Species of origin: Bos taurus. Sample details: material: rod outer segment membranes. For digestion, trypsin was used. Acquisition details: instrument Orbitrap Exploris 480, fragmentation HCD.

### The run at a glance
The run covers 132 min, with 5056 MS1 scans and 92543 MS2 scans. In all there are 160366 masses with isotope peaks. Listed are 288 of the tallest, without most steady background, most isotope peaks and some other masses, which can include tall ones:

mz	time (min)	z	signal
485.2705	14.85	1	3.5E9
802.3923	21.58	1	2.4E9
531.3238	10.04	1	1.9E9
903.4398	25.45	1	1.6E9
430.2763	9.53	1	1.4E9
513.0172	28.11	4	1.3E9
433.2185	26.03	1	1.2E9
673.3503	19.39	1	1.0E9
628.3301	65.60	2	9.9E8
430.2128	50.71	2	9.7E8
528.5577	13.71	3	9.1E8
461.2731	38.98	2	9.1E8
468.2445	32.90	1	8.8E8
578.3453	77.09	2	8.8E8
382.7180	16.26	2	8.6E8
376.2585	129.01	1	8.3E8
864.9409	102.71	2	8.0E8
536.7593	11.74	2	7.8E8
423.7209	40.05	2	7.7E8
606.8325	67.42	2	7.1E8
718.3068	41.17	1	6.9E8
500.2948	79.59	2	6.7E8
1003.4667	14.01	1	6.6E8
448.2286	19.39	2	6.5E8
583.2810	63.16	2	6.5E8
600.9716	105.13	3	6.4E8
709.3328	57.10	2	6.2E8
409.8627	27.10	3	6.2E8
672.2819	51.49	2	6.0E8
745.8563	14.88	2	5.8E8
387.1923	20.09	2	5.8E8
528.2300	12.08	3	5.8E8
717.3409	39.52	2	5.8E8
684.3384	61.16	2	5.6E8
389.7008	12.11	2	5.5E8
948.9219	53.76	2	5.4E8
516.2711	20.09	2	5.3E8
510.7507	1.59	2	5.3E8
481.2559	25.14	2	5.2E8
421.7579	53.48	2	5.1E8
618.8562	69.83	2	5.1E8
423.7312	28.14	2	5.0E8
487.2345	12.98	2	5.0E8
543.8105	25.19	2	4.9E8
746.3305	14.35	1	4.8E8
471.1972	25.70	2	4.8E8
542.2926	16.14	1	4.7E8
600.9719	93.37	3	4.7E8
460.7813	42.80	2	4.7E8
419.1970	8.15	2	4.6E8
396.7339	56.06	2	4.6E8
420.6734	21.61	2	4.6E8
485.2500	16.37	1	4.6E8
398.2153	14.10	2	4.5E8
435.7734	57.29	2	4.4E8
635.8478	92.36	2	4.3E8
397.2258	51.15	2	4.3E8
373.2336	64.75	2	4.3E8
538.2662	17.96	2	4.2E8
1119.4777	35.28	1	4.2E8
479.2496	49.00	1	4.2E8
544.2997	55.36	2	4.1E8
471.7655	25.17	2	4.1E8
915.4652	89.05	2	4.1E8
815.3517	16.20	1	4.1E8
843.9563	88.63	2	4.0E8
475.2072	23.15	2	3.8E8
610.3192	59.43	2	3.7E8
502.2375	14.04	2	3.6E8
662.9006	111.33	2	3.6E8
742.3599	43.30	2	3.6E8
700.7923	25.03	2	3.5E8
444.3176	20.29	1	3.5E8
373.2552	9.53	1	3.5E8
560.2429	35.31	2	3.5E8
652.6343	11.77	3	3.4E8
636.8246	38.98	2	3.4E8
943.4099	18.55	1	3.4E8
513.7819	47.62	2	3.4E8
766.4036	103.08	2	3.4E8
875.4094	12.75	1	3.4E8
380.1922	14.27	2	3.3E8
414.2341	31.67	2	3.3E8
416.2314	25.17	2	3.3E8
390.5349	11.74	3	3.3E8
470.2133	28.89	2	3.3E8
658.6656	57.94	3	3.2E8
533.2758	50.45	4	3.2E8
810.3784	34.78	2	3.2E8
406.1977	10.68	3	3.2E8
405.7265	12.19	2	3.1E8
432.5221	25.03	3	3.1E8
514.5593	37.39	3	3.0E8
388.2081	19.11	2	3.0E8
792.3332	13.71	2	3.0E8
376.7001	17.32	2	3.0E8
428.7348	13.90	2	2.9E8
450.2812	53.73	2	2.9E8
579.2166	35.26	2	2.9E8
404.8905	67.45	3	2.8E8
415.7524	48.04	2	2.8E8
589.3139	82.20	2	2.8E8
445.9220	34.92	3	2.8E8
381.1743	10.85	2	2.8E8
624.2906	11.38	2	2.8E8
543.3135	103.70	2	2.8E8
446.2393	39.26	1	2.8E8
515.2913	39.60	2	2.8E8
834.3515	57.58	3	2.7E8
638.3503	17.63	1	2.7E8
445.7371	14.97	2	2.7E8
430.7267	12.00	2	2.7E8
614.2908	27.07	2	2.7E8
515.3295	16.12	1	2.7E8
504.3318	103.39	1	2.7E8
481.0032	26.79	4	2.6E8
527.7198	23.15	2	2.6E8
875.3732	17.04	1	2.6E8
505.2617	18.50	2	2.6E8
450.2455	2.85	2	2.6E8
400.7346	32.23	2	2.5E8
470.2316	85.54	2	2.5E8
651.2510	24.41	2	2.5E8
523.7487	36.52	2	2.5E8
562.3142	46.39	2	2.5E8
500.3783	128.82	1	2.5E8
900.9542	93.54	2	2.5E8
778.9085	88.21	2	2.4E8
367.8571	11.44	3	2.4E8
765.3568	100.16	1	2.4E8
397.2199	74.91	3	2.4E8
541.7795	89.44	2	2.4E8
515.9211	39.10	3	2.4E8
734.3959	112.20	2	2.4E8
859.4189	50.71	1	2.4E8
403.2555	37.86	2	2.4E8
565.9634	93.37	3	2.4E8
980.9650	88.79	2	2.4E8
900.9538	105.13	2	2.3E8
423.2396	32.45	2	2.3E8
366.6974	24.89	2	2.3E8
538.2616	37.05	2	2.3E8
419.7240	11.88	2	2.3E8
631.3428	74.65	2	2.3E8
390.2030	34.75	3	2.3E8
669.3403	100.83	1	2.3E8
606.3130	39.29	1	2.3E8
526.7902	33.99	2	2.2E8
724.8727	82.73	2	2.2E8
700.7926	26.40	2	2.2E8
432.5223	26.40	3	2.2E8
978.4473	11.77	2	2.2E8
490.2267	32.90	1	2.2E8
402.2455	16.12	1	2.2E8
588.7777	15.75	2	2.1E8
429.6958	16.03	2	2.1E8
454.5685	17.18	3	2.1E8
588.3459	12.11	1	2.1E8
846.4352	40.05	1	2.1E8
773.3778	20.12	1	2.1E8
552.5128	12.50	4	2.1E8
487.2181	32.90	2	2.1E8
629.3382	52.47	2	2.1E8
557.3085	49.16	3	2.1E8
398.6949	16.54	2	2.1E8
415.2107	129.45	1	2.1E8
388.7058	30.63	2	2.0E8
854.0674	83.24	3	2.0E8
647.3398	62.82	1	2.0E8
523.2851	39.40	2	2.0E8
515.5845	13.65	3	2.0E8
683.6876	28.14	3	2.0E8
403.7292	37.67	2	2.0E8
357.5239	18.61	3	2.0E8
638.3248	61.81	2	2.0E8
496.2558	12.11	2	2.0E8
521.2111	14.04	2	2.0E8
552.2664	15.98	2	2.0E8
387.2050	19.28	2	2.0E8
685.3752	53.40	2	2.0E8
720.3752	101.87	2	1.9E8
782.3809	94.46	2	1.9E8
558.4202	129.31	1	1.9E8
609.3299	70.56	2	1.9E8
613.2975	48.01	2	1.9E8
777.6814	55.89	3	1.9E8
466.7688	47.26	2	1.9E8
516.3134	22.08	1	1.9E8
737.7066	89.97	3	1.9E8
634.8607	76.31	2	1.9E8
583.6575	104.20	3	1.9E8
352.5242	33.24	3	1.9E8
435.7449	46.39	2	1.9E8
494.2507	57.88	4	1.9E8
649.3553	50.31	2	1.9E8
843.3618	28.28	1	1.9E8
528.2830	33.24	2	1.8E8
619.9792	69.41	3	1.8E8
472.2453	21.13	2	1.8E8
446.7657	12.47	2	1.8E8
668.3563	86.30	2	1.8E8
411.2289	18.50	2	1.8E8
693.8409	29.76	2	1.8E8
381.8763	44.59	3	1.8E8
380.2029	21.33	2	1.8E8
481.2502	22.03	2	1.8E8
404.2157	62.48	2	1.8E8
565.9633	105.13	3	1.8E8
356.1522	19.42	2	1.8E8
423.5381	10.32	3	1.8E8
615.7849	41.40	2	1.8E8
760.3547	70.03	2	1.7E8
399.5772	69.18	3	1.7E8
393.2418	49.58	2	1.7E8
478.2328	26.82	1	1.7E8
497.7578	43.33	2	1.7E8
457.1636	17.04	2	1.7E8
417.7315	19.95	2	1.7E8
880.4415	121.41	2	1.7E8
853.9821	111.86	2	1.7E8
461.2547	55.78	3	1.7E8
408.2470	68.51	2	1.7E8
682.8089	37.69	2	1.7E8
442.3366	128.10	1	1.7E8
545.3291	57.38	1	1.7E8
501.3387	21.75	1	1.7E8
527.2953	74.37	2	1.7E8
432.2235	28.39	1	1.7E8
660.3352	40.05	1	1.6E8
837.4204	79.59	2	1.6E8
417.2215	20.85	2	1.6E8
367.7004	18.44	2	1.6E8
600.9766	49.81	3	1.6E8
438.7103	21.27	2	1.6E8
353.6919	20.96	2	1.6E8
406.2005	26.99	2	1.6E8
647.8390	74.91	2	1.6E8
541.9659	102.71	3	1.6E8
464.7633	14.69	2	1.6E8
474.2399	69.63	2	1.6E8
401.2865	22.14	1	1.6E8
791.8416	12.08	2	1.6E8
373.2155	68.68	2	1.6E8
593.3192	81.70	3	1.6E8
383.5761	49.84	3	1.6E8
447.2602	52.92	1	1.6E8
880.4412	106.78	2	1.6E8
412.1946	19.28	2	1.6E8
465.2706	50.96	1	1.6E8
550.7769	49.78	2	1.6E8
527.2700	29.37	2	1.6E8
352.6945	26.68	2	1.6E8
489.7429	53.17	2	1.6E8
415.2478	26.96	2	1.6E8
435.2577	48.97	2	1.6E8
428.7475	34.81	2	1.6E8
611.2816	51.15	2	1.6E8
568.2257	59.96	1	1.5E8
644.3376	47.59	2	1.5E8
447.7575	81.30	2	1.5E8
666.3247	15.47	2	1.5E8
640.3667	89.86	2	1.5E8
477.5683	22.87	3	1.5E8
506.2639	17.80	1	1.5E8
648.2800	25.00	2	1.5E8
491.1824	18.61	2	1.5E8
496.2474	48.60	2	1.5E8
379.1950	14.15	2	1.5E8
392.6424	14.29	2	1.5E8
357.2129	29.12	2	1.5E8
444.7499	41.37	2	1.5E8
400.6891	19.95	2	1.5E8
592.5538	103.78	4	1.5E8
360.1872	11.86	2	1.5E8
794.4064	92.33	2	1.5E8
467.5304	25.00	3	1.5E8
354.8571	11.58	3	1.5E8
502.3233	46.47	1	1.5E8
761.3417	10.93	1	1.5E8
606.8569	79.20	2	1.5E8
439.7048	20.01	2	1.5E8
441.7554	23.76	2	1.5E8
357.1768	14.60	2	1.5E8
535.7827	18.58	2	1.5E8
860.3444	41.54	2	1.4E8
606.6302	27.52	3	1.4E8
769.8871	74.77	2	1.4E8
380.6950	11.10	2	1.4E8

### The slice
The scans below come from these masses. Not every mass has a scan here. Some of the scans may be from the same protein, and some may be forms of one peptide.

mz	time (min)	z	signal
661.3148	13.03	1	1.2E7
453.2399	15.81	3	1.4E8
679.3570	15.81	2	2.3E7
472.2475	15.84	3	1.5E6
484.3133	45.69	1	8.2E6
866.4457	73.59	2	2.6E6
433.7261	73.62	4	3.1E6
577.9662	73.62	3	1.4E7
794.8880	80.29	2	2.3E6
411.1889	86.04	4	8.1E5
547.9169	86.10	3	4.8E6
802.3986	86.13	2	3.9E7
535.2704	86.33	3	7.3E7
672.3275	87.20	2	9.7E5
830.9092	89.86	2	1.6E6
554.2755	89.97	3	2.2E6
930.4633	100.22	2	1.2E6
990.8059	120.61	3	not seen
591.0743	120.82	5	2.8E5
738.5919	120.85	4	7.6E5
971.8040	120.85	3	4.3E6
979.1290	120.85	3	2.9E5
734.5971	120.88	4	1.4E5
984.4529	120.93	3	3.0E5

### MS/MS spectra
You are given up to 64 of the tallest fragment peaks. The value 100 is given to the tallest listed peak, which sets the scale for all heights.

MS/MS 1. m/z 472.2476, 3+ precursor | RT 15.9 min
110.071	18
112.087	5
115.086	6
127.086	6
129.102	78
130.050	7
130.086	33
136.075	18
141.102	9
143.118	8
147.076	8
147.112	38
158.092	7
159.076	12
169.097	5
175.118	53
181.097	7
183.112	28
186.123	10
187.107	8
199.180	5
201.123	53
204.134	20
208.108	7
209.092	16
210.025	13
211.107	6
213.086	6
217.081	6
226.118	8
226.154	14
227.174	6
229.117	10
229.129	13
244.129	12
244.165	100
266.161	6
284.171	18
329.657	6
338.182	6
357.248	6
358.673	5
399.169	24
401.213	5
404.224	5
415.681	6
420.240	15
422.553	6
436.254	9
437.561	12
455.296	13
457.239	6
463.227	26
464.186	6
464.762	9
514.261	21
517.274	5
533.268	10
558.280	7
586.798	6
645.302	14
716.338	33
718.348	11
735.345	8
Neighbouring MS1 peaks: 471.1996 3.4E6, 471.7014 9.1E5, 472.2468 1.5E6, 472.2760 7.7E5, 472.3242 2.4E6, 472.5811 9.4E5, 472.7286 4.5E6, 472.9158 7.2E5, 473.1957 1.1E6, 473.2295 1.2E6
Top candidate: NKD[Carbamidomethyl]EPQRETLK
Chance of being right: 15%
Other contenders: NKDE[Carbamidomethyl]PQRETLK, probability 15%; NKDEPQRE[Carbamidomethyl]TLK, probability 5%; anything else, probability 65%
The site of the modification is ambiguous.
Protein: CD9 antigen (CD9, P30932), if the peptide is right
Assignments, assuming the first:
112.09 → imm. R-NH3
129.10 → y1-H2O
130.09 → y1-NH3
147.11 → y1
226.12 → b2-NH3
436.25 → y7++
463.23 → b7++
586.80 → y9++

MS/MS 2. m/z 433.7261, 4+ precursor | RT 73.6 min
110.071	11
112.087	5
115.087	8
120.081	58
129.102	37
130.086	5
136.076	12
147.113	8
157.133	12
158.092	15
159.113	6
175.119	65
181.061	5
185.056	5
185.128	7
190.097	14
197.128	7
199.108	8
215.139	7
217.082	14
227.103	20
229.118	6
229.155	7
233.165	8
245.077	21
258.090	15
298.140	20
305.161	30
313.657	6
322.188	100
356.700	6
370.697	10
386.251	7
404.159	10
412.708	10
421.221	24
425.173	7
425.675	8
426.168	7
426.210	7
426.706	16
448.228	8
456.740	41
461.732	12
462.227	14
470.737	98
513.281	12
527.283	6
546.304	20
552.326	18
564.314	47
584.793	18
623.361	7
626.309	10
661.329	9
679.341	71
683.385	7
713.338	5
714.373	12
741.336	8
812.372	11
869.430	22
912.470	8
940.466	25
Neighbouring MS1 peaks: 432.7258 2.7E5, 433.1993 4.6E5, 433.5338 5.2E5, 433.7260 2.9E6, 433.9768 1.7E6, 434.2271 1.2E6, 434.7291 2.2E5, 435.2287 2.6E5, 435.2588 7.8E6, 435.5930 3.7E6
Top candidate: KTRPC[Carbamidomethyl]PEAIDEIFR
Chance of being right: 99%
Other contenders: none found
Protein: CD9 antigen (CD9, P30932)
Assignments:
112.09 → imm. R-NH3
120.08 → imm. F
157.13 → int AI-CO
158.09 → y1-NH3
175.12 → y1
185.13 → int AI
199.11 → int PE-CO
217.08 → int DE-CO
227.10 → int PE
229.12 → int ID
245.08 → int DE
258.09 → int PC[Carbamidomethyl]
298.14 → int PEA
305.16 → y2-NH3
313.66 → b5-NH3++
322.19 → y2
370.70 → b6++
386.25 → b3
426.21 → b7-H2O++
426.71 → b7-NH3++
461.73 → b8-H2O++
462.23 → b8-NH3++
470.74 → b8++
527.28 → b9++
546.30 → y4-H2O
564.31 → y4
584.79 → b10++
626.31 → b5-NH3
661.33 → y5-H2O
679.34 → y5
869.43 → b7
912.47 → a8
940.47 → b8

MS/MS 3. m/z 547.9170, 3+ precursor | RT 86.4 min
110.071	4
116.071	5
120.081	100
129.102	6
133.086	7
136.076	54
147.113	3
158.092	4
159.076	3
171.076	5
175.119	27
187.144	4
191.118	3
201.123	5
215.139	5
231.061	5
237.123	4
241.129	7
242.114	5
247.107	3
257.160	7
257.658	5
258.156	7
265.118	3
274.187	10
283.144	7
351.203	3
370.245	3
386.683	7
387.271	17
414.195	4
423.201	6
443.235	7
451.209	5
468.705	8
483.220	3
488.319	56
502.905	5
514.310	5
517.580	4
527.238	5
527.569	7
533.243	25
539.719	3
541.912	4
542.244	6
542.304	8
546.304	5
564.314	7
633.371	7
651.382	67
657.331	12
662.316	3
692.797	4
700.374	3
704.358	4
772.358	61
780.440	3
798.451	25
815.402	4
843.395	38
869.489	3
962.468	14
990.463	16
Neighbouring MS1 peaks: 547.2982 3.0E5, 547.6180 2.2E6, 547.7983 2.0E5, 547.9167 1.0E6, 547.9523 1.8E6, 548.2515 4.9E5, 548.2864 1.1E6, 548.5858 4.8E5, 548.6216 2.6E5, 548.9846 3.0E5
Top candidate: no reliable match

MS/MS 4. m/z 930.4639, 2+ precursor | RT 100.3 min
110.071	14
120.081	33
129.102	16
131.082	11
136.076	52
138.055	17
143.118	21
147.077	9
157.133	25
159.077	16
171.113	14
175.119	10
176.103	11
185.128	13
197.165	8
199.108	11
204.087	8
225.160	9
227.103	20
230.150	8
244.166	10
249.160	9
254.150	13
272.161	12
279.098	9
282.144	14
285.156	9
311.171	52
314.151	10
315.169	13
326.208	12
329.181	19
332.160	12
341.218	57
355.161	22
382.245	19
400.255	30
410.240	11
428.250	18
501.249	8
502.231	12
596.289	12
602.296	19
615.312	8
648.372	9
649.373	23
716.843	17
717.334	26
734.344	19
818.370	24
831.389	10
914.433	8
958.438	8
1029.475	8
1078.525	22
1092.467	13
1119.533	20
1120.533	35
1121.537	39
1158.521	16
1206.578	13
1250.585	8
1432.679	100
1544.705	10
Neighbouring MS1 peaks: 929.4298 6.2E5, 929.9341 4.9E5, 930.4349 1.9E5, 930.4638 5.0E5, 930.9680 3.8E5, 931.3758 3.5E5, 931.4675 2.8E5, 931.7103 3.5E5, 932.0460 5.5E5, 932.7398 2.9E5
Top candidate: GLTGVPEQFLTDTC[Carbamidomethyl]PPK
Chance of being right: 99%
Other contenders: none found
Protein: CD9 antigen (CD9, P30932)
Assignments:
120.08 → imm. F
129.10 → y1-H2O
131.08 → int TG-CO
143.12 → a2
159.08 → int TG
171.11 → b2
199.11 → int PE-CO
227.10 → int PE
244.17 → y2
254.15 → b3-H2O
272.16 → b3
311.17 → b4-H2O
329.18 → b4
341.22 → y3
355.16 → int PEQ
400.26 → a5
410.24 → b5-H2O
428.25 → b5
501.25 → y4
502.23 → int PEQF
602.30 → y5
615.31 → int PEQFL
716.84 → y12++
818.37 → y7
914.43 → y8-NH3
1078.53 → y9
1206.58 → y10
1432.68 → y12

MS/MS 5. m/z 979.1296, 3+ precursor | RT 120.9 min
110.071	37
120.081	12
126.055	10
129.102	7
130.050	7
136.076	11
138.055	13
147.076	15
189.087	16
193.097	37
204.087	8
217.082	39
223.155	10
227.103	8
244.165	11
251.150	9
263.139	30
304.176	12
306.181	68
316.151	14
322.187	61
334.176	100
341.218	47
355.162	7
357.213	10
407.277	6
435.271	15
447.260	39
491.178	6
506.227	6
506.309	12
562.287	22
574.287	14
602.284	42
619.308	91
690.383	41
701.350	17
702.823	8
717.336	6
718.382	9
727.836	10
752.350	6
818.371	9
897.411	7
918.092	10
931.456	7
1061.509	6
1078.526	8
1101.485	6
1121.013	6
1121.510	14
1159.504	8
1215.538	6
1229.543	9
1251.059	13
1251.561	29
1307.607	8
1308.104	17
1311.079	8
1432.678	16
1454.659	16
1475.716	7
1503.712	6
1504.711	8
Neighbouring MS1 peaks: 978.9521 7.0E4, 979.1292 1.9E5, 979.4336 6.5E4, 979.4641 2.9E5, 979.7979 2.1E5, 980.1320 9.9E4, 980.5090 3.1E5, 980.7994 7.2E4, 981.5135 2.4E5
Top candidate: AIHIALDC[Carbamidomethyl]C[Carbamidomethyl]GLTGVPEQFLTDTC[Carbamidomethyl]PPK with a sodium ion in place of a proton (+21.982 Da) (unlocalised)
Chance of being right: 40%
Other contenders: anything else, probability 60%
Protein: CD9 antigen (CD9, P30932), if the peptide is right
Assignments:
110.07 → imm. H
120.08 → imm. F
129.10 → y1-H2O
244.17 → y2
304.18 → b3-H2O
322.19 → b3
341.22 → y3
355.16 → int PEQ
407.28 → a4
435.27 → b4
506.31 → b5
702.82 → b13++
752.35 → b14++
818.37 → y7
931.46 → y8
1078.53 → y9
1215.54 → y21++
1251.06 → y22++
1251.56 → y22++ isotope
1307.61 → y23++
1308.10 → y23++ isotope
1432.68 → y12
1475.72 → a14
1503.71 → b14
1504.71 → b14 isotope

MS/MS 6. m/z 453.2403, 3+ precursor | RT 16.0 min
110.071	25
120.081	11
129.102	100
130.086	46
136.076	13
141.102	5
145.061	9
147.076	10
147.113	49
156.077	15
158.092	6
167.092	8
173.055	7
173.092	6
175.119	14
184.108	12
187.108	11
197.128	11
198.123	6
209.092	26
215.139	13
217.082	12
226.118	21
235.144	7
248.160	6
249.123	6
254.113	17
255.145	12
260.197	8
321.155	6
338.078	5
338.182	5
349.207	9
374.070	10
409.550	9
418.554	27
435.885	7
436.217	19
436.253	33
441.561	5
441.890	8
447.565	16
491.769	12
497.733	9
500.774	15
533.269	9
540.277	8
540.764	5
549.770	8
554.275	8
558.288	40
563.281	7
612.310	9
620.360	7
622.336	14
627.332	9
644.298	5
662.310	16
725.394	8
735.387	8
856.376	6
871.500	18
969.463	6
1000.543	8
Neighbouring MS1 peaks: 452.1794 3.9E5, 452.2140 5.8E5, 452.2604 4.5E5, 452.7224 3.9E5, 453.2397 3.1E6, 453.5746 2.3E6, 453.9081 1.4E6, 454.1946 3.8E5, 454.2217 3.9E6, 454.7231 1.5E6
Top candidate: NKDEPQRETLK
Chance of being right: 99%
Other contenders: none found
Protein: CD9 antigen (CD9, P30932)
Assignments:
129.10 → y1-H2O
130.09 → y1-NH3
147.11 → y1
226.12 → b2-NH3
260.20 → y2
436.25 → y7++
447.57 → prec-NH3+++
491.77 → y8-H2O++
500.77 → y8++
558.29 → y9++
612.31 → int PQRET
622.34 → y10++
725.39 → int PQRETL
871.50 → y7
1000.54 → y8

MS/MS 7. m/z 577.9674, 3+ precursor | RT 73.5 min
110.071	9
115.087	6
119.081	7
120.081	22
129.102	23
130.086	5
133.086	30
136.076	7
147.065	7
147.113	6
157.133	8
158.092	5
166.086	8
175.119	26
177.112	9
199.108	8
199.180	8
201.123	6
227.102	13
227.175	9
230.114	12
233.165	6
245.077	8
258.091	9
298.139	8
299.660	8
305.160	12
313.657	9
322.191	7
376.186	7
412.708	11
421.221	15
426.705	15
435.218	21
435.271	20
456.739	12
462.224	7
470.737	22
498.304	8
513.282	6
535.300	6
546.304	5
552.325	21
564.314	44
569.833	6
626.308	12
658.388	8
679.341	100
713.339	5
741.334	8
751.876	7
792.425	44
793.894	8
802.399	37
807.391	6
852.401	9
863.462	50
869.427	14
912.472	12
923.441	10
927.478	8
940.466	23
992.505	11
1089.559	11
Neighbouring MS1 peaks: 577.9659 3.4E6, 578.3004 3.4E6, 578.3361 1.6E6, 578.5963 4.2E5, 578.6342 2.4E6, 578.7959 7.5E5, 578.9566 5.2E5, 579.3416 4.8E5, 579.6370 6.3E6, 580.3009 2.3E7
The same neutral mass as scan 2, at another charge and at about the same time. Shared peaks include scan 2's b7, b8, b8++, y1, y2, y4 and y5.
Top candidate: KTRPC[Carbamidomethyl]PEAIDEIFR
Chance of being right: 99%
Other contenders: none found
Protein: CD9 antigen (CD9, P30932)
Assignments:
120.08 → imm. F
158.09 → y1-NH3
175.12 → y1
199.11 → int PE-CO
227.10 → int PE
245.08 → int DE
258.09 → int PC[Carbamidomethyl]
298.14 → int PEA
305.16 → y2-NH3
313.66 → b5-NH3++
322.19 → y2
426.71 → b7-NH3++
435.22 → b7++
435.27 → y3
462.22 → b8-NH3++
470.74 → b8++
546.30 → y4-H2O
564.31 → y4
626.31 → b5-NH3
679.34 → y5
751.88 → y12++
792.43 → y6
802.40 → y13++
852.40 → b7-NH3
863.46 → y7
869.43 → b7
912.47 → a8
923.44 → b8-NH3
940.47 → b8
992.51 → y8
1089.56 → y9

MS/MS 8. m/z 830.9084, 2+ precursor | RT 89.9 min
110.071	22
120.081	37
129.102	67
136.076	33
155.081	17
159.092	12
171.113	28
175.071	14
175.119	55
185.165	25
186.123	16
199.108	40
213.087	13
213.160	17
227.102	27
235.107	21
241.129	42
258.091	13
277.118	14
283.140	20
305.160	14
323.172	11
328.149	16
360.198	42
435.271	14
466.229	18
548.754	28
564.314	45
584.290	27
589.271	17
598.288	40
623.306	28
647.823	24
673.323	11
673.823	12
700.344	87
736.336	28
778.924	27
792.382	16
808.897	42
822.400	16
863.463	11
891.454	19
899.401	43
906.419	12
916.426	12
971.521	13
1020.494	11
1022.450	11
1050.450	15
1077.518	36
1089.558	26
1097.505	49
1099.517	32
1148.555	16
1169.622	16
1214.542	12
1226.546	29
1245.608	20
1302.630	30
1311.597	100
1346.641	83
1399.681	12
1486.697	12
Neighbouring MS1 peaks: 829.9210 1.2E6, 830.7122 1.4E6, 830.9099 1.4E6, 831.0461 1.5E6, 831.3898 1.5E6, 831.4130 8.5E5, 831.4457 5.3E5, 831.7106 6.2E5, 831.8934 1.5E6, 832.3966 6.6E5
Against scan 7, this peptide measures about 71.08 Da lighter. Shared peaks include that scan's y1, y3, y4, y7 and y9.
Top candidate: [Carbamidomethyl]-TRPC[Carbamidomethyl]PEAIDEIFR
Chance of being right: 60%
Other contenders: anything else, probability 40%
Protein: CD9 antigen (CD9, P30932), if the peptide is right
Assignments:
120.08 → imm. F
175.12 → y1
305.16 → y2-NH3
435.27 → y3
564.31 → y4
673.82 → y11++
822.40 → prec-NH3++
863.46 → y7
1089.56 → y9
1097.51 → b9
1226.55 → b10
1346.64 → y11
1486.70 → b12

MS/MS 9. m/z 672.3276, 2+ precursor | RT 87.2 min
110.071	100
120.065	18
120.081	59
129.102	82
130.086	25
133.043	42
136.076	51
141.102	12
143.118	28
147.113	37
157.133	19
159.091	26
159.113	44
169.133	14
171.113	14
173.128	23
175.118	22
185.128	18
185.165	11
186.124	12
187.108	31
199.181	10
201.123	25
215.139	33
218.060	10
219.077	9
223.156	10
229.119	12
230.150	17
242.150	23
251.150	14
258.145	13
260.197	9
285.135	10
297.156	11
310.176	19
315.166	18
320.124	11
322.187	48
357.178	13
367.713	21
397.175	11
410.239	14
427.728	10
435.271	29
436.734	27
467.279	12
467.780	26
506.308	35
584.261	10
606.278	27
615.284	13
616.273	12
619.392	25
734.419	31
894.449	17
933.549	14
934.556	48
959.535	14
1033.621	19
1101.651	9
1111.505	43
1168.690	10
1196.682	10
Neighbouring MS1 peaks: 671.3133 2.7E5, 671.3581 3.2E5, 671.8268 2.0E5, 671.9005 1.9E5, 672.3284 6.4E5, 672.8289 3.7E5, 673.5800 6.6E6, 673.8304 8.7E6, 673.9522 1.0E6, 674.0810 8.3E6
Top candidate: AIHIALDC[Carbamidomethyl]C[Carbamidomethyl]GLT
Chance of being right: 99%
Other contenders: none found
Protein: CD9 antigen (CD9, P30932)
Assignments:
110.07 → imm. H
120.07 → y1
133.04 → imm. C(cam)
157.13 → a2
185.13 → b2
215.14 → y2-H2O
322.19 → b3
367.71 → b7++
435.27 → b4
506.31 → b5
619.39 → b6
734.42 → b7
894.45 → b8
1111.51 → b10

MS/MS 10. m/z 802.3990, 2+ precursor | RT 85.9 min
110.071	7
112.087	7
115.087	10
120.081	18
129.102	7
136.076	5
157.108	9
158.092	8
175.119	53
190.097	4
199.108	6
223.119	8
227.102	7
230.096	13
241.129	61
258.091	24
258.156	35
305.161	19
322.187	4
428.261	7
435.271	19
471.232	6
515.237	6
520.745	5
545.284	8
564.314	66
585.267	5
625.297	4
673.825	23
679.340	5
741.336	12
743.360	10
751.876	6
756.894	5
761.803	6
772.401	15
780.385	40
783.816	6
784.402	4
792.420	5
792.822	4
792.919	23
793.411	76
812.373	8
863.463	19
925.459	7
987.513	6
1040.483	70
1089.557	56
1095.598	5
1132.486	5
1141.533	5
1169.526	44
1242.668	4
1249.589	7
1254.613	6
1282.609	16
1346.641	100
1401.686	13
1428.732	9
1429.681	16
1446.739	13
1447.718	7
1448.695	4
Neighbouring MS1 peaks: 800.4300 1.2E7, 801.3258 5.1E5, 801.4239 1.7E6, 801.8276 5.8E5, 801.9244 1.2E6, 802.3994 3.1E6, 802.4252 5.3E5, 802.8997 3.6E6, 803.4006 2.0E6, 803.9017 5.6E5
Relative to scan 2, the neutral mass is about 128.09 Da lighter. Recurring here: that scan's y1, y2, y4 and y5. Shifted by that mass, divided by the ion's charge: scan 2's b3 to 258.16 (b2 here), b7 to 741.34 (b6 here), b8 to 812.37 (b7 here), b10++ to 520.75 (b9++ here).
Top candidate: TRPC[Carbamidomethyl]PEAIDEIFR
Chance of being right: 99%
Other contenders: none found
Protein: CD9 antigen (CD9, P30932)
Assignments:
112.09 → imm. R-NH3
120.08 → imm. F
157.11 → y1-H2O
158.09 → y1-NH3
175.12 → y1
199.11 → int PE-CO
227.10 → int PE
230.10 → int PC[Carbamidomethyl]-CO
241.13 → b2-NH3
258.09 → int PC[Carbamidomethyl]
258.16 → b2
305.16 → y2-NH3
322.19 → y2
435.27 → y3
515.24 → b4
520.75 → b9++
545.28 → y9++
564.31 → y4
585.27 → b10++
625.30 → y10++
673.83 → y11++
679.34 → y5
741.34 → b6
743.36 → y12-NH3++
751.88 → y12++
792.42 → y6
812.37 → b7
863.46 → y7
925.46 → b8
1040.48 → b9
1089.56 → y9
1141.53 → a10
1169.53 → b10
1249.59 → y10
1254.61 → a11
1282.61 → b11
1346.64 → y11
1401.69 → a12
1429.68 → b12

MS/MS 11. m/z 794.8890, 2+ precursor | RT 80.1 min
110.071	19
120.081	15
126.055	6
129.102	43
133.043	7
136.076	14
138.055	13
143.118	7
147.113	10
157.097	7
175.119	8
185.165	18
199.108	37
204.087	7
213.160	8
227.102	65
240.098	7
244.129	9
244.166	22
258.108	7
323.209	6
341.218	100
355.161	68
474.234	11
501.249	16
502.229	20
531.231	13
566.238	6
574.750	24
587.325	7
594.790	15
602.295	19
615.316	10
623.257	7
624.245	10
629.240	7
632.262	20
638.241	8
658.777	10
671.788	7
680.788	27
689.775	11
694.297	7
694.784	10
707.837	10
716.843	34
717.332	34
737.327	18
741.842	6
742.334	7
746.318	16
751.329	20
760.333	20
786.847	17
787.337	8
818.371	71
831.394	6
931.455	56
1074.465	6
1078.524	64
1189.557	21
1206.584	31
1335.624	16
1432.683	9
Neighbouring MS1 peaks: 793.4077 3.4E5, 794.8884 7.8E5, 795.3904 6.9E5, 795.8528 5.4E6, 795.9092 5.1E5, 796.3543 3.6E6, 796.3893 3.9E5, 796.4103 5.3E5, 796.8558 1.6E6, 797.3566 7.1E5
Against scan 4, this peptide measures about 271.15 Da lighter. Shared peaks include scan 4's y3, y4, y5, y7, y9, y10, y12 and y12++. Moved by the same mass: that scan's b5 to 157.10 (b2 here).
Top candidate: GVPEQFLTDTC[Carbamidomethyl]PPK
Chance of being right: 99%
Other contenders: none found
Protein: CD9 antigen (CD9, P30932)
Assignments:
120.08 → imm. F
129.10 → a2
133.04 → imm. C(cam)
147.11 → y1
157.10 → b2
199.11 → int PE-CO
227.10 → int PE
240.10 → int EQ-H2O
244.17 → y2
258.11 → int EQ
323.21 → y3-H2O
341.22 → y3
355.16 → int PEQ
501.25 → y4
502.23 → int PEQF
594.79 → y10-H2O++
602.30 → y5
615.32 → int PEQFL
707.84 → y12-H2O++
716.84 → y12++
818.37 → y7
931.46 → y8
1078.52 → y9
1189.56 → y10-NH3
1206.58 → y10
1335.62 → y11
1432.68 → y12

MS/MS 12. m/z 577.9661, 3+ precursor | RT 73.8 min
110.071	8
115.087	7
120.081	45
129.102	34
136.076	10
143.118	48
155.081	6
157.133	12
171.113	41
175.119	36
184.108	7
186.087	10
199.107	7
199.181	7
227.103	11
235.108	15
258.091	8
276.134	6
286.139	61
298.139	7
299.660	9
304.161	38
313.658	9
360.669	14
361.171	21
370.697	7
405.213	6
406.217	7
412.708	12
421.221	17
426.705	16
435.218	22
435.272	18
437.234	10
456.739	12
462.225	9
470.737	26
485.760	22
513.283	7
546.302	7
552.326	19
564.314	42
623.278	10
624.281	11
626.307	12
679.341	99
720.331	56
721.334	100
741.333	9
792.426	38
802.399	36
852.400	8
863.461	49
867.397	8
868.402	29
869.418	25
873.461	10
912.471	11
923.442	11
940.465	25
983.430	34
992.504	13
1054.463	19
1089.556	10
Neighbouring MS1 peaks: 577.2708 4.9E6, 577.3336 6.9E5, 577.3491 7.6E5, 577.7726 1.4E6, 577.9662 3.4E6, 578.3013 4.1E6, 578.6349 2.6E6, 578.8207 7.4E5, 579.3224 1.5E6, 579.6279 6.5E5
The same neutral mass as scan 2, at another charge and at about the same time. Shared peaks include that scan's b6++, b8, b8++, y1, y4 and y5.
Top candidate: KTRPC[Carbamidomethyl]PEAIDEIFR
Chance of being right: 99%
Other contenders: none found
Protein: CD9 antigen (CD9, P30932)
Assignments:
120.08 → imm. F
175.12 → y1
199.11 → int PE-CO
227.10 → int PE
258.09 → int PC[Carbamidomethyl]
298.14 → int PEA
313.66 → b5-NH3++
370.70 → b6++
426.71 → b7-NH3++
435.22 → b7++
435.27 → y3
462.23 → b8-NH3++
470.74 → b8++
546.30 → y4-H2O
564.31 → y4
626.31 → b5-NH3
679.34 → y5
792.43 → y6
802.40 → y13++
852.40 → b7-NH3
863.46 → y7
912.47 → a8
923.44 → b8-NH3
940.47 → b8
992.50 → y8
1089.56 → y9

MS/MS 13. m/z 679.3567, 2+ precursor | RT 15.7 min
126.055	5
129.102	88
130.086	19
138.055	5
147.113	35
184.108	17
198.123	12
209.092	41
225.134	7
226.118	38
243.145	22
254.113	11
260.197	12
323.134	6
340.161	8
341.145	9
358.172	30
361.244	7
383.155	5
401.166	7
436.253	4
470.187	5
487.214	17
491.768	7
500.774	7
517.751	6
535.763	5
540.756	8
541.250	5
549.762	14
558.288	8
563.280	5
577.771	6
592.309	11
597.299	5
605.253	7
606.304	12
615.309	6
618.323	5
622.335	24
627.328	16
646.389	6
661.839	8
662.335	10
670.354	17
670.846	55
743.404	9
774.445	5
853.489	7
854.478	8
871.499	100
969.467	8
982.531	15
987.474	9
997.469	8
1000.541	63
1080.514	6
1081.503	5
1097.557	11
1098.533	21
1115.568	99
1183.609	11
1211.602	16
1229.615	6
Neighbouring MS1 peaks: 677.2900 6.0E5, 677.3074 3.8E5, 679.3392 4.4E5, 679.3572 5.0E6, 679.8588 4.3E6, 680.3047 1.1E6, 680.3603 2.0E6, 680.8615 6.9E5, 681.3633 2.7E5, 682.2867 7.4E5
Same neutral mass as scan 6, in a different charge state and at about the same time. Shared peaks include that scan's y1, y2, y7, y7++, y8, y8++, y9++ and y10++.
Top candidate: NKDEPQRETLK
Chance of being right: 99%
Other contenders: none found
Protein: CD9 antigen (CD9, P30932)
Assignments:
129.10 → y1-H2O
130.09 → y1-NH3
147.11 → y1
225.13 → b2-H2O
226.12 → b2-NH3
243.15 → b2
260.20 → y2
340.16 → b3-H2O
341.15 → b3-NH3
358.17 → b3
361.24 → y3
436.25 → y7++
470.19 → b4-NH3
487.21 → b4
491.77 → y8-H2O++
500.77 → y8++
540.76 → b9-H2O++
541.25 → b9-NH3++
549.76 → b9++
558.29 → y9++
597.30 → b10-H2O++
606.30 → b10++
622.34 → y10++
646.39 → y5
670.35 → prec-H2O++
670.85 → prec-NH3++
774.45 → y6
853.49 → y7-H2O
854.48 → y7-NH3
871.50 → y7
982.53 → y8-H2O
997.47 → b8
1000.54 → y8
1080.51 → b9-H2O
1097.56 → y9-H2O
1115.57 → y9
1183.61 → a10
1211.60 → b10

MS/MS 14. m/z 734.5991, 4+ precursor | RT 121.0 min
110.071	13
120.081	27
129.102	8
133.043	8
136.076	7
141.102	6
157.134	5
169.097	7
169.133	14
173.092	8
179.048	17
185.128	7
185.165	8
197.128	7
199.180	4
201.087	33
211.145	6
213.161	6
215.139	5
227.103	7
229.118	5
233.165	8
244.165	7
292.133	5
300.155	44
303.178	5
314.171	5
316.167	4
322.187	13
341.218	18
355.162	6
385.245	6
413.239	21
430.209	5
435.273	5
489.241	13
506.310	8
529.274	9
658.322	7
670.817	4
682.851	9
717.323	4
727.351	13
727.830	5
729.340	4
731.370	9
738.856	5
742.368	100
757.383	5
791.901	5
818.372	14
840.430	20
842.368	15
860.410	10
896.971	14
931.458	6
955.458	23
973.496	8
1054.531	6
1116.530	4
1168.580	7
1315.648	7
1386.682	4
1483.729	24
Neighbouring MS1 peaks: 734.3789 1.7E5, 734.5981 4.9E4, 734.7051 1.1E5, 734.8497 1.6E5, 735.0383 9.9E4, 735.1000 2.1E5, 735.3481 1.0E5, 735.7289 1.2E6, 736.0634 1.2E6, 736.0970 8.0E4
Top candidate: AIHIALDC[Carbamidomethyl]C[Carbamidomethyl]GLTGVPEQFLTDTC[Carbamidomethyl]PPK, carrying a sodium ion in place of a proton (+21.982 Da) at an undetermined site
Chance of being right: 40%
Other contenders: anything else, probability 60%
Protein: CD9 antigen (CD9, P30932), if the peptide is right
Assignments:
110.07 → imm. H
120.08 → imm. F
129.10 → y1-H2O
133.04 → imm. C(cam)
157.13 → a2
185.13 → b2
244.17 → y2
300.16 → int ALD
322.19 → b3
341.22 → y3
413.24 → int IALD
435.27 → b4
506.31 → b5
717.32 → y6
727.83 → y12++
818.37 → y7
931.46 → y8
955.46 → y25+++

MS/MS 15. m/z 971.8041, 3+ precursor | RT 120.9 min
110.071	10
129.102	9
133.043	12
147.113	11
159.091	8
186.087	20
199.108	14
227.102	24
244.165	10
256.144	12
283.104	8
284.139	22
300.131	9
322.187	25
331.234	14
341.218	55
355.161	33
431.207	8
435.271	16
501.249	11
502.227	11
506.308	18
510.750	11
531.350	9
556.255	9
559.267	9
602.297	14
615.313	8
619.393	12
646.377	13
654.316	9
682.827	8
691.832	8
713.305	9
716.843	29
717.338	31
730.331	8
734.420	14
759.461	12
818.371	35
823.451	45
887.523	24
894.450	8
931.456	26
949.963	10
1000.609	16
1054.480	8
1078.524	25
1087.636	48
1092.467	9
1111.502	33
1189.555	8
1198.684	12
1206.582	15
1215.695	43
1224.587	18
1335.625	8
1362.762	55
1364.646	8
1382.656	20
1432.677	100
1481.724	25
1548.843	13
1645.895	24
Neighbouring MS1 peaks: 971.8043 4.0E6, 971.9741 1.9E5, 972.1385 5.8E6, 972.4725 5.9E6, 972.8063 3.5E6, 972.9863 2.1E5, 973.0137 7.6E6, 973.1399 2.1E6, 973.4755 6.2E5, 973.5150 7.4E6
Against scan 4, the neutral mass is about 1053.48 Da heavier. Recurring here: scan 4's y3, y4, y5, y7, y9, y10, y12 and y12++. Shifted by that mass: scan 4's b2 to 1224.59 (b11 here), b4 to 1382.66 (b13 here), b5 to 1481.72 (b14 here).
Top candidate: AIHIALDC[Carbamidomethyl]C[Carbamidomethyl]GLTGVPEQFLTDTC[Carbamidomethyl]PPK
Chance of being right: 99%
Other contenders: none found
Protein: CD9 antigen (CD9, P30932)
Assignments:
110.07 → imm. H
129.10 → y1-H2O
133.04 → imm. C(cam)
147.11 → y1
199.11 → int PE-CO
227.10 → int PE
244.17 → y2
322.19 → b3
341.22 → y3
355.16 → int PEQ
435.27 → b4
501.25 → y4
502.23 → int PEQF
506.31 → b5
556.26 → b10++
602.30 → y5
615.31 → int PEQFL
619.39 → b6
654.32 → b12-H2O++
682.83 → b13-H2O++
691.83 → b13++
716.84 → y12++
717.34 → y12++ isotope
734.42 → b7
818.37 → y7
894.45 → b8
931.46 → y8
1054.48 → b9
1078.52 → y9
1111.50 → b10
1189.56 → y10-NH3
1206.58 → y10
1224.59 → b11
1335.63 → y11
1364.65 → b13-H2O
1382.66 → b13
1432.68 → y12
1481.72 → b14

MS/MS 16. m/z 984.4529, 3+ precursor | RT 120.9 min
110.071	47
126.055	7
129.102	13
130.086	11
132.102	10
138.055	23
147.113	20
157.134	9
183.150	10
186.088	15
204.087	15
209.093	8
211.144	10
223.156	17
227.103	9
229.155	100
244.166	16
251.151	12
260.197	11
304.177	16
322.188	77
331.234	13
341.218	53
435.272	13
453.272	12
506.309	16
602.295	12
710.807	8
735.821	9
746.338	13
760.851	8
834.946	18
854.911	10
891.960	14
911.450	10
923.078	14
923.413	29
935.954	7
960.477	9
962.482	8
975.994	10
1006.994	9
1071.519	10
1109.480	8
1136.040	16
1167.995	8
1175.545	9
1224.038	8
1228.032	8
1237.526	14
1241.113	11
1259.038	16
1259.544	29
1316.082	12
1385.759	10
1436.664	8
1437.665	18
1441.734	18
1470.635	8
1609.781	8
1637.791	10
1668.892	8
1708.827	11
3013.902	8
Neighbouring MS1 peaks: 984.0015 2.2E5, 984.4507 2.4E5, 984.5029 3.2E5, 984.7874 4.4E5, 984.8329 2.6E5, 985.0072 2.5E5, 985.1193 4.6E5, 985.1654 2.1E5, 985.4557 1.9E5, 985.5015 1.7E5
Top candidate: AIHIALDC[Carbamidomethyl]C[Carbamidomethyl]GLTGVPEQFLTDTC[Carbamidomethyl]PPK and a calcium ion in place of two protons (+37.947 Da), position not fixed by the fragments
Chance of being right: 40%
Other contenders: anything else, probability 60%
Protein: CD9 antigen (CD9, P30932), if the peptide is right
Assignments:
110.07 → imm. H
129.10 → y1-H2O
130.09 → y1-NH3
147.11 → y1
157.13 → a2
244.17 → y2
304.18 → b3-H2O
322.19 → b3
341.22 → y3
435.27 → b4
506.31 → b5
602.30 → y5
735.82 → y12++
923.08 → y24+++
923.41 → y24+++ isotope
1109.48 → y19++
1259.04 → y22++
1259.54 → y22++ isotope
1470.64 → y12

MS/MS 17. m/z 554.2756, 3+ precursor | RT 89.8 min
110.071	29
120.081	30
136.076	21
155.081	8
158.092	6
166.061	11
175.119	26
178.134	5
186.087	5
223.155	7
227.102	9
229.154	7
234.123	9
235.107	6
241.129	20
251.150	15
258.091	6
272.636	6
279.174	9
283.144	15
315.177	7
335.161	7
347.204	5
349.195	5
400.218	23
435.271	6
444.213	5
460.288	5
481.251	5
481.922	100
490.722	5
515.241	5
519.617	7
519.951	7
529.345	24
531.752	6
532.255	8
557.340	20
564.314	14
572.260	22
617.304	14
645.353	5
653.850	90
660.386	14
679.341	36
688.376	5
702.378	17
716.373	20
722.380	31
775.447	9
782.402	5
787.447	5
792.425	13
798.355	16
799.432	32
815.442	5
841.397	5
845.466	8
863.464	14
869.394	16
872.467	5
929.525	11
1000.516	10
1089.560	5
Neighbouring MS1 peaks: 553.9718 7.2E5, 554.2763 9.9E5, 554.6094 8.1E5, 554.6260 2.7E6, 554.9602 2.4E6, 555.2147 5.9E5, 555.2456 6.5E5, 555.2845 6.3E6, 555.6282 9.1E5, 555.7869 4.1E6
Compared with scan 10, this peptide measures about 57.02 Da heavier. Recurring here: that scan's y1, y3, y4, y5, y6, y7 and y9. Moved by the same mass: scan 10's b2 to 315.18, b4 to 572.26, b6 to 798.36, b7 to 869.39.
Top candidate: [Carbamidomethyl]-TRPC[Carbamidomethyl]PEAIDEIFR
Chance of being right: 65%
Other contenders: anything else, probability 35%
Protein: CD9 antigen (CD9, P30932), if the peptide is right
Assignments:
120.08 → imm. F
158.09 → b2++
175.12 → y1
315.18 → b2
335.16 → b5++
435.27 → y3
564.31 → y4
572.26 → b4
679.34 → y5
792.43 → y6
798.36 → b6
841.40 → a7
863.46 → y7
869.39 → b7
1089.56 → y9

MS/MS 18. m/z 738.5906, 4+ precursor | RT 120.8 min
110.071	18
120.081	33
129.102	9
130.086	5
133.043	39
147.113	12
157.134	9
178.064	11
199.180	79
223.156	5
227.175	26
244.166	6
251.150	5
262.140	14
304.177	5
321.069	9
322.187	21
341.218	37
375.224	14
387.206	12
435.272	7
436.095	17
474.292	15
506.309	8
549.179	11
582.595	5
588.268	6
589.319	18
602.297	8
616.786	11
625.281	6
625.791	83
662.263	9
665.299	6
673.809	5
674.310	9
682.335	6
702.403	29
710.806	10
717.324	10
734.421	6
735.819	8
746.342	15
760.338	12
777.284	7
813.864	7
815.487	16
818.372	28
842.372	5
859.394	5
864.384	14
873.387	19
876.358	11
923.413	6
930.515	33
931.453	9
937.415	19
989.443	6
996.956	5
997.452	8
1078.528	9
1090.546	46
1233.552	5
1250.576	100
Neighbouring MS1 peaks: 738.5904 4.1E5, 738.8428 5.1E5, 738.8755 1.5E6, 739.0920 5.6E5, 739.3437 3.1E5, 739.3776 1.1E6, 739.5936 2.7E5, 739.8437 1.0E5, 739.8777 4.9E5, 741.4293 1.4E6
Against scan 15, the neutral mass is about 37.94 Da heavier. Recurring here: that scan's b7, y1, y2, y3, y5, y7, y8 and y9. Moved by the same mass, divided by the ion's charge: scan 15's y12++ to 735.82.
Top candidate: AIHIALDC[Carbamidomethyl]C[Carbamidomethyl]GLTGVPEQFLTDTC[Carbamidomethyl]PPK with a calcium ion in place of two protons (+37.947 Da); the site is not settled
Chance of being right: 90%
Other contenders: none found
Protein: CD9 antigen (CD9, P30932)
Assignments:
110.07 → imm. H
120.08 → imm. F
129.10 → y1-H2O
130.09 → y1-NH3
133.04 → imm. C(cam)
147.11 → y1
157.13 → a2
244.17 → y2
304.18 → b3-H2O
322.19 → b3
341.22 → y3
435.27 → b4
436.10 → int DC[Carbamidomethyl]C[Carbamidomethyl]
506.31 → b5
549.18 → int LDC[Carbamidomethyl]C[Carbamidomethyl]
602.30 → y5
717.32 → y6
734.42 → b7
735.82 → y12++
813.86 → y14++
818.37 → y7
864.38 → y15++
873.39 → b16++
931.45 → y8
937.42 → b17++
1078.53 → y9

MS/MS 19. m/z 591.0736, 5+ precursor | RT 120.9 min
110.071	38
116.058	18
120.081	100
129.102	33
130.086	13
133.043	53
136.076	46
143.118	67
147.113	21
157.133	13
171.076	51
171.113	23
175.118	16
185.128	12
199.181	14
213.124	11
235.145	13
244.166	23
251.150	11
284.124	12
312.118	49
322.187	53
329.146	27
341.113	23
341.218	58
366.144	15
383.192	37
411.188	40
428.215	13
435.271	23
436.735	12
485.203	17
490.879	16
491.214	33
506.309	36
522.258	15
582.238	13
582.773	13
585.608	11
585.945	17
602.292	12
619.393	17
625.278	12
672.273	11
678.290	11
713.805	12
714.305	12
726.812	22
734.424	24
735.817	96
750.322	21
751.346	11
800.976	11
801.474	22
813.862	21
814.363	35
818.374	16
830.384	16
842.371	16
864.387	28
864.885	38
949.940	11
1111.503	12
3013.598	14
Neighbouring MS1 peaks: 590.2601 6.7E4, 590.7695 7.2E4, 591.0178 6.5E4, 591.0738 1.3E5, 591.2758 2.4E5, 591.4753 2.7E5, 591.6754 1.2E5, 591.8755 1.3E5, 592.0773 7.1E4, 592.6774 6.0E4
The same neutral mass as scan 18, in a different charge state and at about the same time. Shared peaks include that scan's y1, y2, y3, y5, y7, y12++, y14++ and y15++.
Top candidate: AIHIALDC[Carbamidomethyl]C[Carbamidomethyl]GLTGVPEQFLTDTC[Carbamidomethyl]PPK + a calcium ion in place of two protons (+37.947 Da) (site open)
Chance of being right: 90%
Other contenders: none found
Protein: CD9 antigen (CD9, P30932)
Assignments:
110.07 → imm. H
120.08 → imm. F
129.10 → y1-H2O
130.09 → y1-NH3
133.04 → imm. C(cam)
147.11 → y1
157.13 → a2
171.11 → y3++
185.13 → b2
244.17 → y2
251.15 → int IH
322.19 → b3
341.22 → y3
435.27 → b4
506.31 → b5
602.29 → y5
619.39 → b6
678.29 → y11-H2O++
726.81 → y12-H2O++
734.42 → b7
735.82 → y12++
813.86 → y14++
814.36 → y14++ isotope
818.37 → y7
864.39 → y15++
864.89 → y15++ isotope
1111.50 → b10

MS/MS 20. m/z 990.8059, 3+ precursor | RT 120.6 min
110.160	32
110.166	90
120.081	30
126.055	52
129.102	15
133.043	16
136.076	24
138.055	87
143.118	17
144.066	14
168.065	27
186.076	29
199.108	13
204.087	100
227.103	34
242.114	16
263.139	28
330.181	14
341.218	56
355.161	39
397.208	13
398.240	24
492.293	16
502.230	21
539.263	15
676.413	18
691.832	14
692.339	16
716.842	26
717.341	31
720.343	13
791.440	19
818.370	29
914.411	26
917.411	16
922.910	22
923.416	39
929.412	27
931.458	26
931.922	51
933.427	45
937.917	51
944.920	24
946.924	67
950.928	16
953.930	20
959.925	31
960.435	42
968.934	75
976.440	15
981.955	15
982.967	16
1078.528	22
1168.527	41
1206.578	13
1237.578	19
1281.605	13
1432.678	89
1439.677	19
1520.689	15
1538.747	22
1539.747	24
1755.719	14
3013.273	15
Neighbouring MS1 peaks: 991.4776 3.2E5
Compared with scan 15, the neutral mass is about 57.01 Da heavier. Recurring here: that scan's y3, y7, y8, y9, y10, y12 and y12++. Moved by the same mass: that scan's b6 to 676.41, b7 to 791.44, b10 to 1168.53, b11 to 1281.61, b13 to 1439.68.
Top candidate: AIH[Carbamidomethyl]IALDC[Carbamidomethyl]C[Carbamidomethyl]GLTGVPEQFLTDTC[Carbamidomethyl]PPK
Chance of being right: 65%
Other contenders: anything else, probability 35%
Protein: CD9 antigen (CD9, P30932), if the peptide is right
Assignments:
120.08 → imm. F
129.10 → y1-H2O
133.04 → imm. C(cam)
341.22 → y3
355.16 → int PEQ
492.29 → b4
502.23 → int PEQF
676.41 → b6
691.83 → b12++
692.34 → b12++ isotope
716.84 → y12++
717.34 → y12++ isotope
720.34 → b13++
791.44 → b7
818.37 → y7
931.46 → y8
1078.53 → y9
1168.53 → b10
1206.58 → y10
1281.61 → b11
1432.68 → y12
1439.68 → b13
1538.75 → b14
1539.75 → b14 isotope

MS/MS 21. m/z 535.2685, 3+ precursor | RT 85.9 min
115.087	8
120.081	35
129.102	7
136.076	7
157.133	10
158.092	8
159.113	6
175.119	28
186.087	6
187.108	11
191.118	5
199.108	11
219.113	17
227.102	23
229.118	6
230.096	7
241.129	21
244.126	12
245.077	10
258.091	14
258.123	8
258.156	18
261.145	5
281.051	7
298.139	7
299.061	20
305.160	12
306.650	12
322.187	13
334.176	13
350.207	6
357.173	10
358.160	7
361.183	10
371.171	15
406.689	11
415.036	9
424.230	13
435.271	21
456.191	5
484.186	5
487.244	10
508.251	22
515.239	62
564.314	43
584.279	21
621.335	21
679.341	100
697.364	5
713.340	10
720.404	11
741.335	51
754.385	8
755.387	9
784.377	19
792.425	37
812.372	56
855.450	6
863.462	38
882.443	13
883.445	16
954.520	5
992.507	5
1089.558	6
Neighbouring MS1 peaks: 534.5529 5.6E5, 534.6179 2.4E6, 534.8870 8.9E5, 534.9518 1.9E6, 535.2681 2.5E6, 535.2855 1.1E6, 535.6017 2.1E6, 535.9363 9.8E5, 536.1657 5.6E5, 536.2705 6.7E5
Same neutral mass as scan 10, in a different charge state and at about the same time. The peaks in common include scan 10's y1, y2, y3, y4, y5, y6, y7 and y9.
Top candidate: TRPC[Carbamidomethyl]PEAIDEIFR
Chance of being right: 99%
Other contenders: none found
Protein: CD9 antigen (CD9, P30932)
Assignments:
120.08 → imm. F
158.09 → y1-NH3
175.12 → y1
199.11 → int PE-CO
227.10 → int PE
229.12 → int ID
230.10 → int PC[Carbamidomethyl]-CO
241.13 → b2-NH3
245.08 → int DE
258.09 → int PC[Carbamidomethyl]
258.12 → b4++
258.16 → b2
298.14 → b5-NH3++
305.16 → y2-NH3
306.65 → b5++
322.19 → y2
358.16 → int IDE
371.17 → b6++
406.69 → b7++
435.27 → y3
484.19 → int PC[Carbamidomethyl]PE
487.24 → a4
515.24 → b4
564.31 → y4
679.34 → y5
713.34 → a6
741.34 → b6
784.38 → a7
792.43 → y6
812.37 → b7
863.46 → y7
992.51 → y8
1089.56 → y9
Probable second peptide in the scan: RPSENLGQVLFGER, charge 3, m/z 534.62; its peaks: y3 361.18, y4 508.25, b5 584.28, y5 621.34, b6 697.36, y6 720.40, b7 754.39, b8 882.44

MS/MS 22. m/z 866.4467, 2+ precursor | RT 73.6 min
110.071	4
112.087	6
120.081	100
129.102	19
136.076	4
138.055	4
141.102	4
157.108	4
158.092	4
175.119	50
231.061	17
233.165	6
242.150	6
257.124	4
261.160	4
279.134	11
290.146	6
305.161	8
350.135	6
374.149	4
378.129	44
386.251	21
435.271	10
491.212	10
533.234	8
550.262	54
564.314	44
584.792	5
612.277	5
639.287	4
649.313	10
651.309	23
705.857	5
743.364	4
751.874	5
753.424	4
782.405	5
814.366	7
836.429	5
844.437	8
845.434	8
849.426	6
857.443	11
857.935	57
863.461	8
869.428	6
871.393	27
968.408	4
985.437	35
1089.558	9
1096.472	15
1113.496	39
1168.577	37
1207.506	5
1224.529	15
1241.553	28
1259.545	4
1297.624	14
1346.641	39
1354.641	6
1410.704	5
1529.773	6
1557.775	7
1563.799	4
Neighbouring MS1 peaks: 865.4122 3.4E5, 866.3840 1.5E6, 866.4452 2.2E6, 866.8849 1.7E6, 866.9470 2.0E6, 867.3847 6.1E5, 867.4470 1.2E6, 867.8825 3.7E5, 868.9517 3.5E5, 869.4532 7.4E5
Same neutral mass as scan 7, in a different charge state and at about the same time. Recurring here: that scan's b7, y1, y3, y4, y7, y9 and y12++.
Top candidate: KTRPC[Carbamidomethyl]PEAIDEIFR
Chance of being right: 99%
Other contenders: none found
Protein: CD9 antigen (CD9, P30932)
Assignments:
112.09 → imm. R-NH3
120.08 → imm. F
157.11 → y1-H2O
158.09 → y1-NH3
175.12 → y1
233.17 → int IF-CO
261.16 → int IF
305.16 → y2-NH3
386.25 → b3
435.27 → y3
564.31 → y4
584.79 → b10++
649.31 → b11++
705.86 → b12++
743.36 → y12-NH3++
751.87 → y12++
857.44 → prec-H2O++
857.94 → prec-NH3++
863.46 → y7
869.43 → b7
1089.56 → y9
1168.58 → b10
1297.62 → b11
1346.64 → y11
1410.70 → b12
1529.77 → a13
1557.78 → b13

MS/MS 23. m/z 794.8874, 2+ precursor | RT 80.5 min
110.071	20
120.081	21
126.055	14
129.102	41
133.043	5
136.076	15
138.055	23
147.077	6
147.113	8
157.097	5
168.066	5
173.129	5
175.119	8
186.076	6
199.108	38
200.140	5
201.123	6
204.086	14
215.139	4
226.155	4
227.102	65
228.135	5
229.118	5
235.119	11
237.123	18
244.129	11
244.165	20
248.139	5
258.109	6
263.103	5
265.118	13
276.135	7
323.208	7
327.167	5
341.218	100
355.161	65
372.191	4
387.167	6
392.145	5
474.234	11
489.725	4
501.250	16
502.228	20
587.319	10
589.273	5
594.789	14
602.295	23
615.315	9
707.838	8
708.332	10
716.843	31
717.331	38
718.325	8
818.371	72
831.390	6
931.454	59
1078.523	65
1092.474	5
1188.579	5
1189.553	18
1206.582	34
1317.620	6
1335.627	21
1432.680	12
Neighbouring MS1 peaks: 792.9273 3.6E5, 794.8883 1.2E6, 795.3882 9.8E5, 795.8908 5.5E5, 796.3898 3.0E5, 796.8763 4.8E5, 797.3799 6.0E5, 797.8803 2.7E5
The same precursor as scan 11 and at about the same time. Recurring here: that scan's y5, y7, y8, y9, y10, y11, y12 and y12++.
Top candidate: GVPEQFLTDTC[Carbamidomethyl]PPK
Chance of being right: 99%
Other contenders: none found
Protein: CD9 antigen (CD9, P30932)
Assignments:
120.08 → imm. F
129.10 → a2
133.04 → imm. C(cam)
147.11 → y1
157.10 → b2
199.11 → int PE-CO
215.14 → int LT
226.16 → a3
227.10 → int PE
244.17 → y2
248.14 → int QF-CO
258.11 → int EQ
276.14 → int QF
323.21 → y3-H2O
341.22 → y3
355.16 → int PEQ
501.25 → y4
502.23 → int PEQF
594.79 → y10-H2O++
602.30 → y5
615.32 → int PEQFL
707.84 → y12-H2O++
708.33 → y12-NH3++
716.84 → y12++
818.37 → y7
931.45 → y8
1078.52 → y9
1188.58 → y10-H2O
1189.55 → y10-NH3
1206.58 → y10
1317.62 → y11-H2O
1335.63 → y11
1432.68 → y12

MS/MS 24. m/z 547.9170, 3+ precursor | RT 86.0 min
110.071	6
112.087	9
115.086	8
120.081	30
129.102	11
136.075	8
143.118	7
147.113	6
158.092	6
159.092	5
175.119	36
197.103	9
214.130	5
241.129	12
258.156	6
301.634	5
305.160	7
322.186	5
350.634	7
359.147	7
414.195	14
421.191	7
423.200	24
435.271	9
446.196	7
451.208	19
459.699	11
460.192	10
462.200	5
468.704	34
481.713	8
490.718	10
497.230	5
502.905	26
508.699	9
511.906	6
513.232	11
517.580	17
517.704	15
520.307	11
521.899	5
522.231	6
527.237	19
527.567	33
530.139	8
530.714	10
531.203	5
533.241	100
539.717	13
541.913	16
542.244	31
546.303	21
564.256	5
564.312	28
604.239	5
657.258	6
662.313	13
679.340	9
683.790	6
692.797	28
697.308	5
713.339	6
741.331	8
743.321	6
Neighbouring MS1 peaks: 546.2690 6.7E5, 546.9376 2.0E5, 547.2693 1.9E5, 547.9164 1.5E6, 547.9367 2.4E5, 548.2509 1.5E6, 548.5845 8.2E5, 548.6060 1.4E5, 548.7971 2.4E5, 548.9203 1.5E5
Against scan 21, the neutral mass is about 37.95 Da heavier. Recurring here: that scan's b2, b6, y1, y2, y3 and y4.
Top candidate: TRPC[Carbamidomethyl]PEAIDEIFR, carrying a calcium ion in place of two protons (+37.947 Da) at an undetermined site
Chance of being right: 90%
Other contenders: none found
Protein: CD9 antigen (CD9, P30932)
Assignments:
112.09 → imm. R-NH3
120.08 → imm. F
158.09 → y1-NH3
175.12 → y1
241.13 → b2-NH3
258.16 → b2
305.16 → y2-NH3
322.19 → y2
350.63 → y5-NH3++
359.15 → y5++
435.27 → y3
451.21 → y7++
462.20 → y11+++
497.23 → b4-H2O
530.71 → b9-H2O++
531.20 → b9-NH3++
539.72 → b9++
541.91 → prec-H2O+++
542.24 → prec-NH3+++
546.30 → y4-H2O
564.26 → y9++
564.31 → y4
604.24 → b10++
683.79 → y11-H2O++
692.80 → y11++
713.34 → a6
741.33 → b6

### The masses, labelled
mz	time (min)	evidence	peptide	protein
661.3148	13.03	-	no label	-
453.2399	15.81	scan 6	NKDEPQRETLK	CD9
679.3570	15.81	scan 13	NKDEPQRETLK	CD9
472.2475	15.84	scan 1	NKD[Carbamidomethyl]EPQRETLK (only a guess)	CD9, if the peptide is right
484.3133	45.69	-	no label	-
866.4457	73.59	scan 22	KTRPC[Carbamidomethyl]PEAIDEIFR	CD9
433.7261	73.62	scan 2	KTRPC[Carbamidomethyl]PEAIDEIFR	CD9
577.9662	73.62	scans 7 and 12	KTRPC[Carbamidomethyl]PEAIDEIFR	CD9
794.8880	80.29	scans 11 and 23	GVPEQFLTDTC[Carbamidomethyl]PPK	CD9
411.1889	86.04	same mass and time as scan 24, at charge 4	TRPC[Carbamidomethyl]PEAIDEIFR and a calcium ion in place of two protons (+37.947 Da), position not fixed by the fragments	CD9
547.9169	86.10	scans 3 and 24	TRPC[Carbamidomethyl]PEAIDEIFR, carrying a calcium ion in place of two protons (+37.947 Da) at an undetermined site	CD9
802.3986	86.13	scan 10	TRPC[Carbamidomethyl]PEAIDEIFR	CD9
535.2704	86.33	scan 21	TRPC[Carbamidomethyl]PEAIDEIFR	CD9
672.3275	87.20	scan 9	AIHIALDC[Carbamidomethyl]C[Carbamidomethyl]GLT	CD9
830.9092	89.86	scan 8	[Carbamidomethyl]-TRPC[Carbamidomethyl]PEAIDEIFR (uncertain)	CD9, if the peptide is right
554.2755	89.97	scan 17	[Carbamidomethyl]-TRPC[Carbamidomethyl]PEAIDEIFR (uncertain)	CD9, if the peptide is right
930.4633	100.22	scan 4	GLTGVPEQFLTDTC[Carbamidomethyl]PPK	CD9
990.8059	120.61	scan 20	AIH[Carbamidomethyl]IALDC[Carbamidomethyl]C[Carbamidomethyl]GLTGVPEQFLTDTC[Carbamidomethyl]PPK (uncertain)	CD9, if the peptide is right
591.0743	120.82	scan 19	AIHIALDC[Carbamidomethyl]C[Carbamidomethyl]GLTGVPEQFLTDTC[Carbamidomethyl]PPK with a calcium ion in place of two protons (+37.947 Da) (unlocalised)	CD9
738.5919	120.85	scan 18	AIHIALDC[Carbamidomethyl]C[Carbamidomethyl]GLTGVPEQFLTDTC[Carbamidomethyl]PPK plus a calcium ion in place of two protons (+37.947 Da), site not determined	CD9
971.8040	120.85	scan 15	AIHIALDC[Carbamidomethyl]C[Carbamidomethyl]GLTGVPEQFLTDTC[Carbamidomethyl]PPK	CD9
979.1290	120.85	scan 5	AIHIALDC[Carbamidomethyl]C[Carbamidomethyl]GLTGVPEQFLTDTC[Carbamidomethyl]PPK + a sodium ion in place of a proton (+21.982 Da) (site open) (only a guess)	CD9, if the peptide is right
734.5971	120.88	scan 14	AIHIALDC[Carbamidomethyl]C[Carbamidomethyl]GLTGVPEQFLTDTC[Carbamidomethyl]PPK plus a sodium ion in place of a proton (+21.982 Da), site not determined (only a guess)	CD9, if the peptide is right
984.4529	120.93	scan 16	AIHIALDC[Carbamidomethyl]C[Carbamidomethyl]GLTGVPEQFLTDTC[Carbamidomethyl]PPK + a calcium ion in place of two protons (+37.947 Da) (site open) (only a guess)	CD9, if the peptide is right

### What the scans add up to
- Scans 2, 4, 6, 7, 9, 10, 11, 12, 13, 15, 18, 19, 21, 22, 23 and 24: 7 peptides of CD9 antigen (CD9, P30932). These scans cover residues 132-168 and 175-188 of its 226 residues. Scans 1, 5, 8, 14, 16, 17 and 20 may belong here too.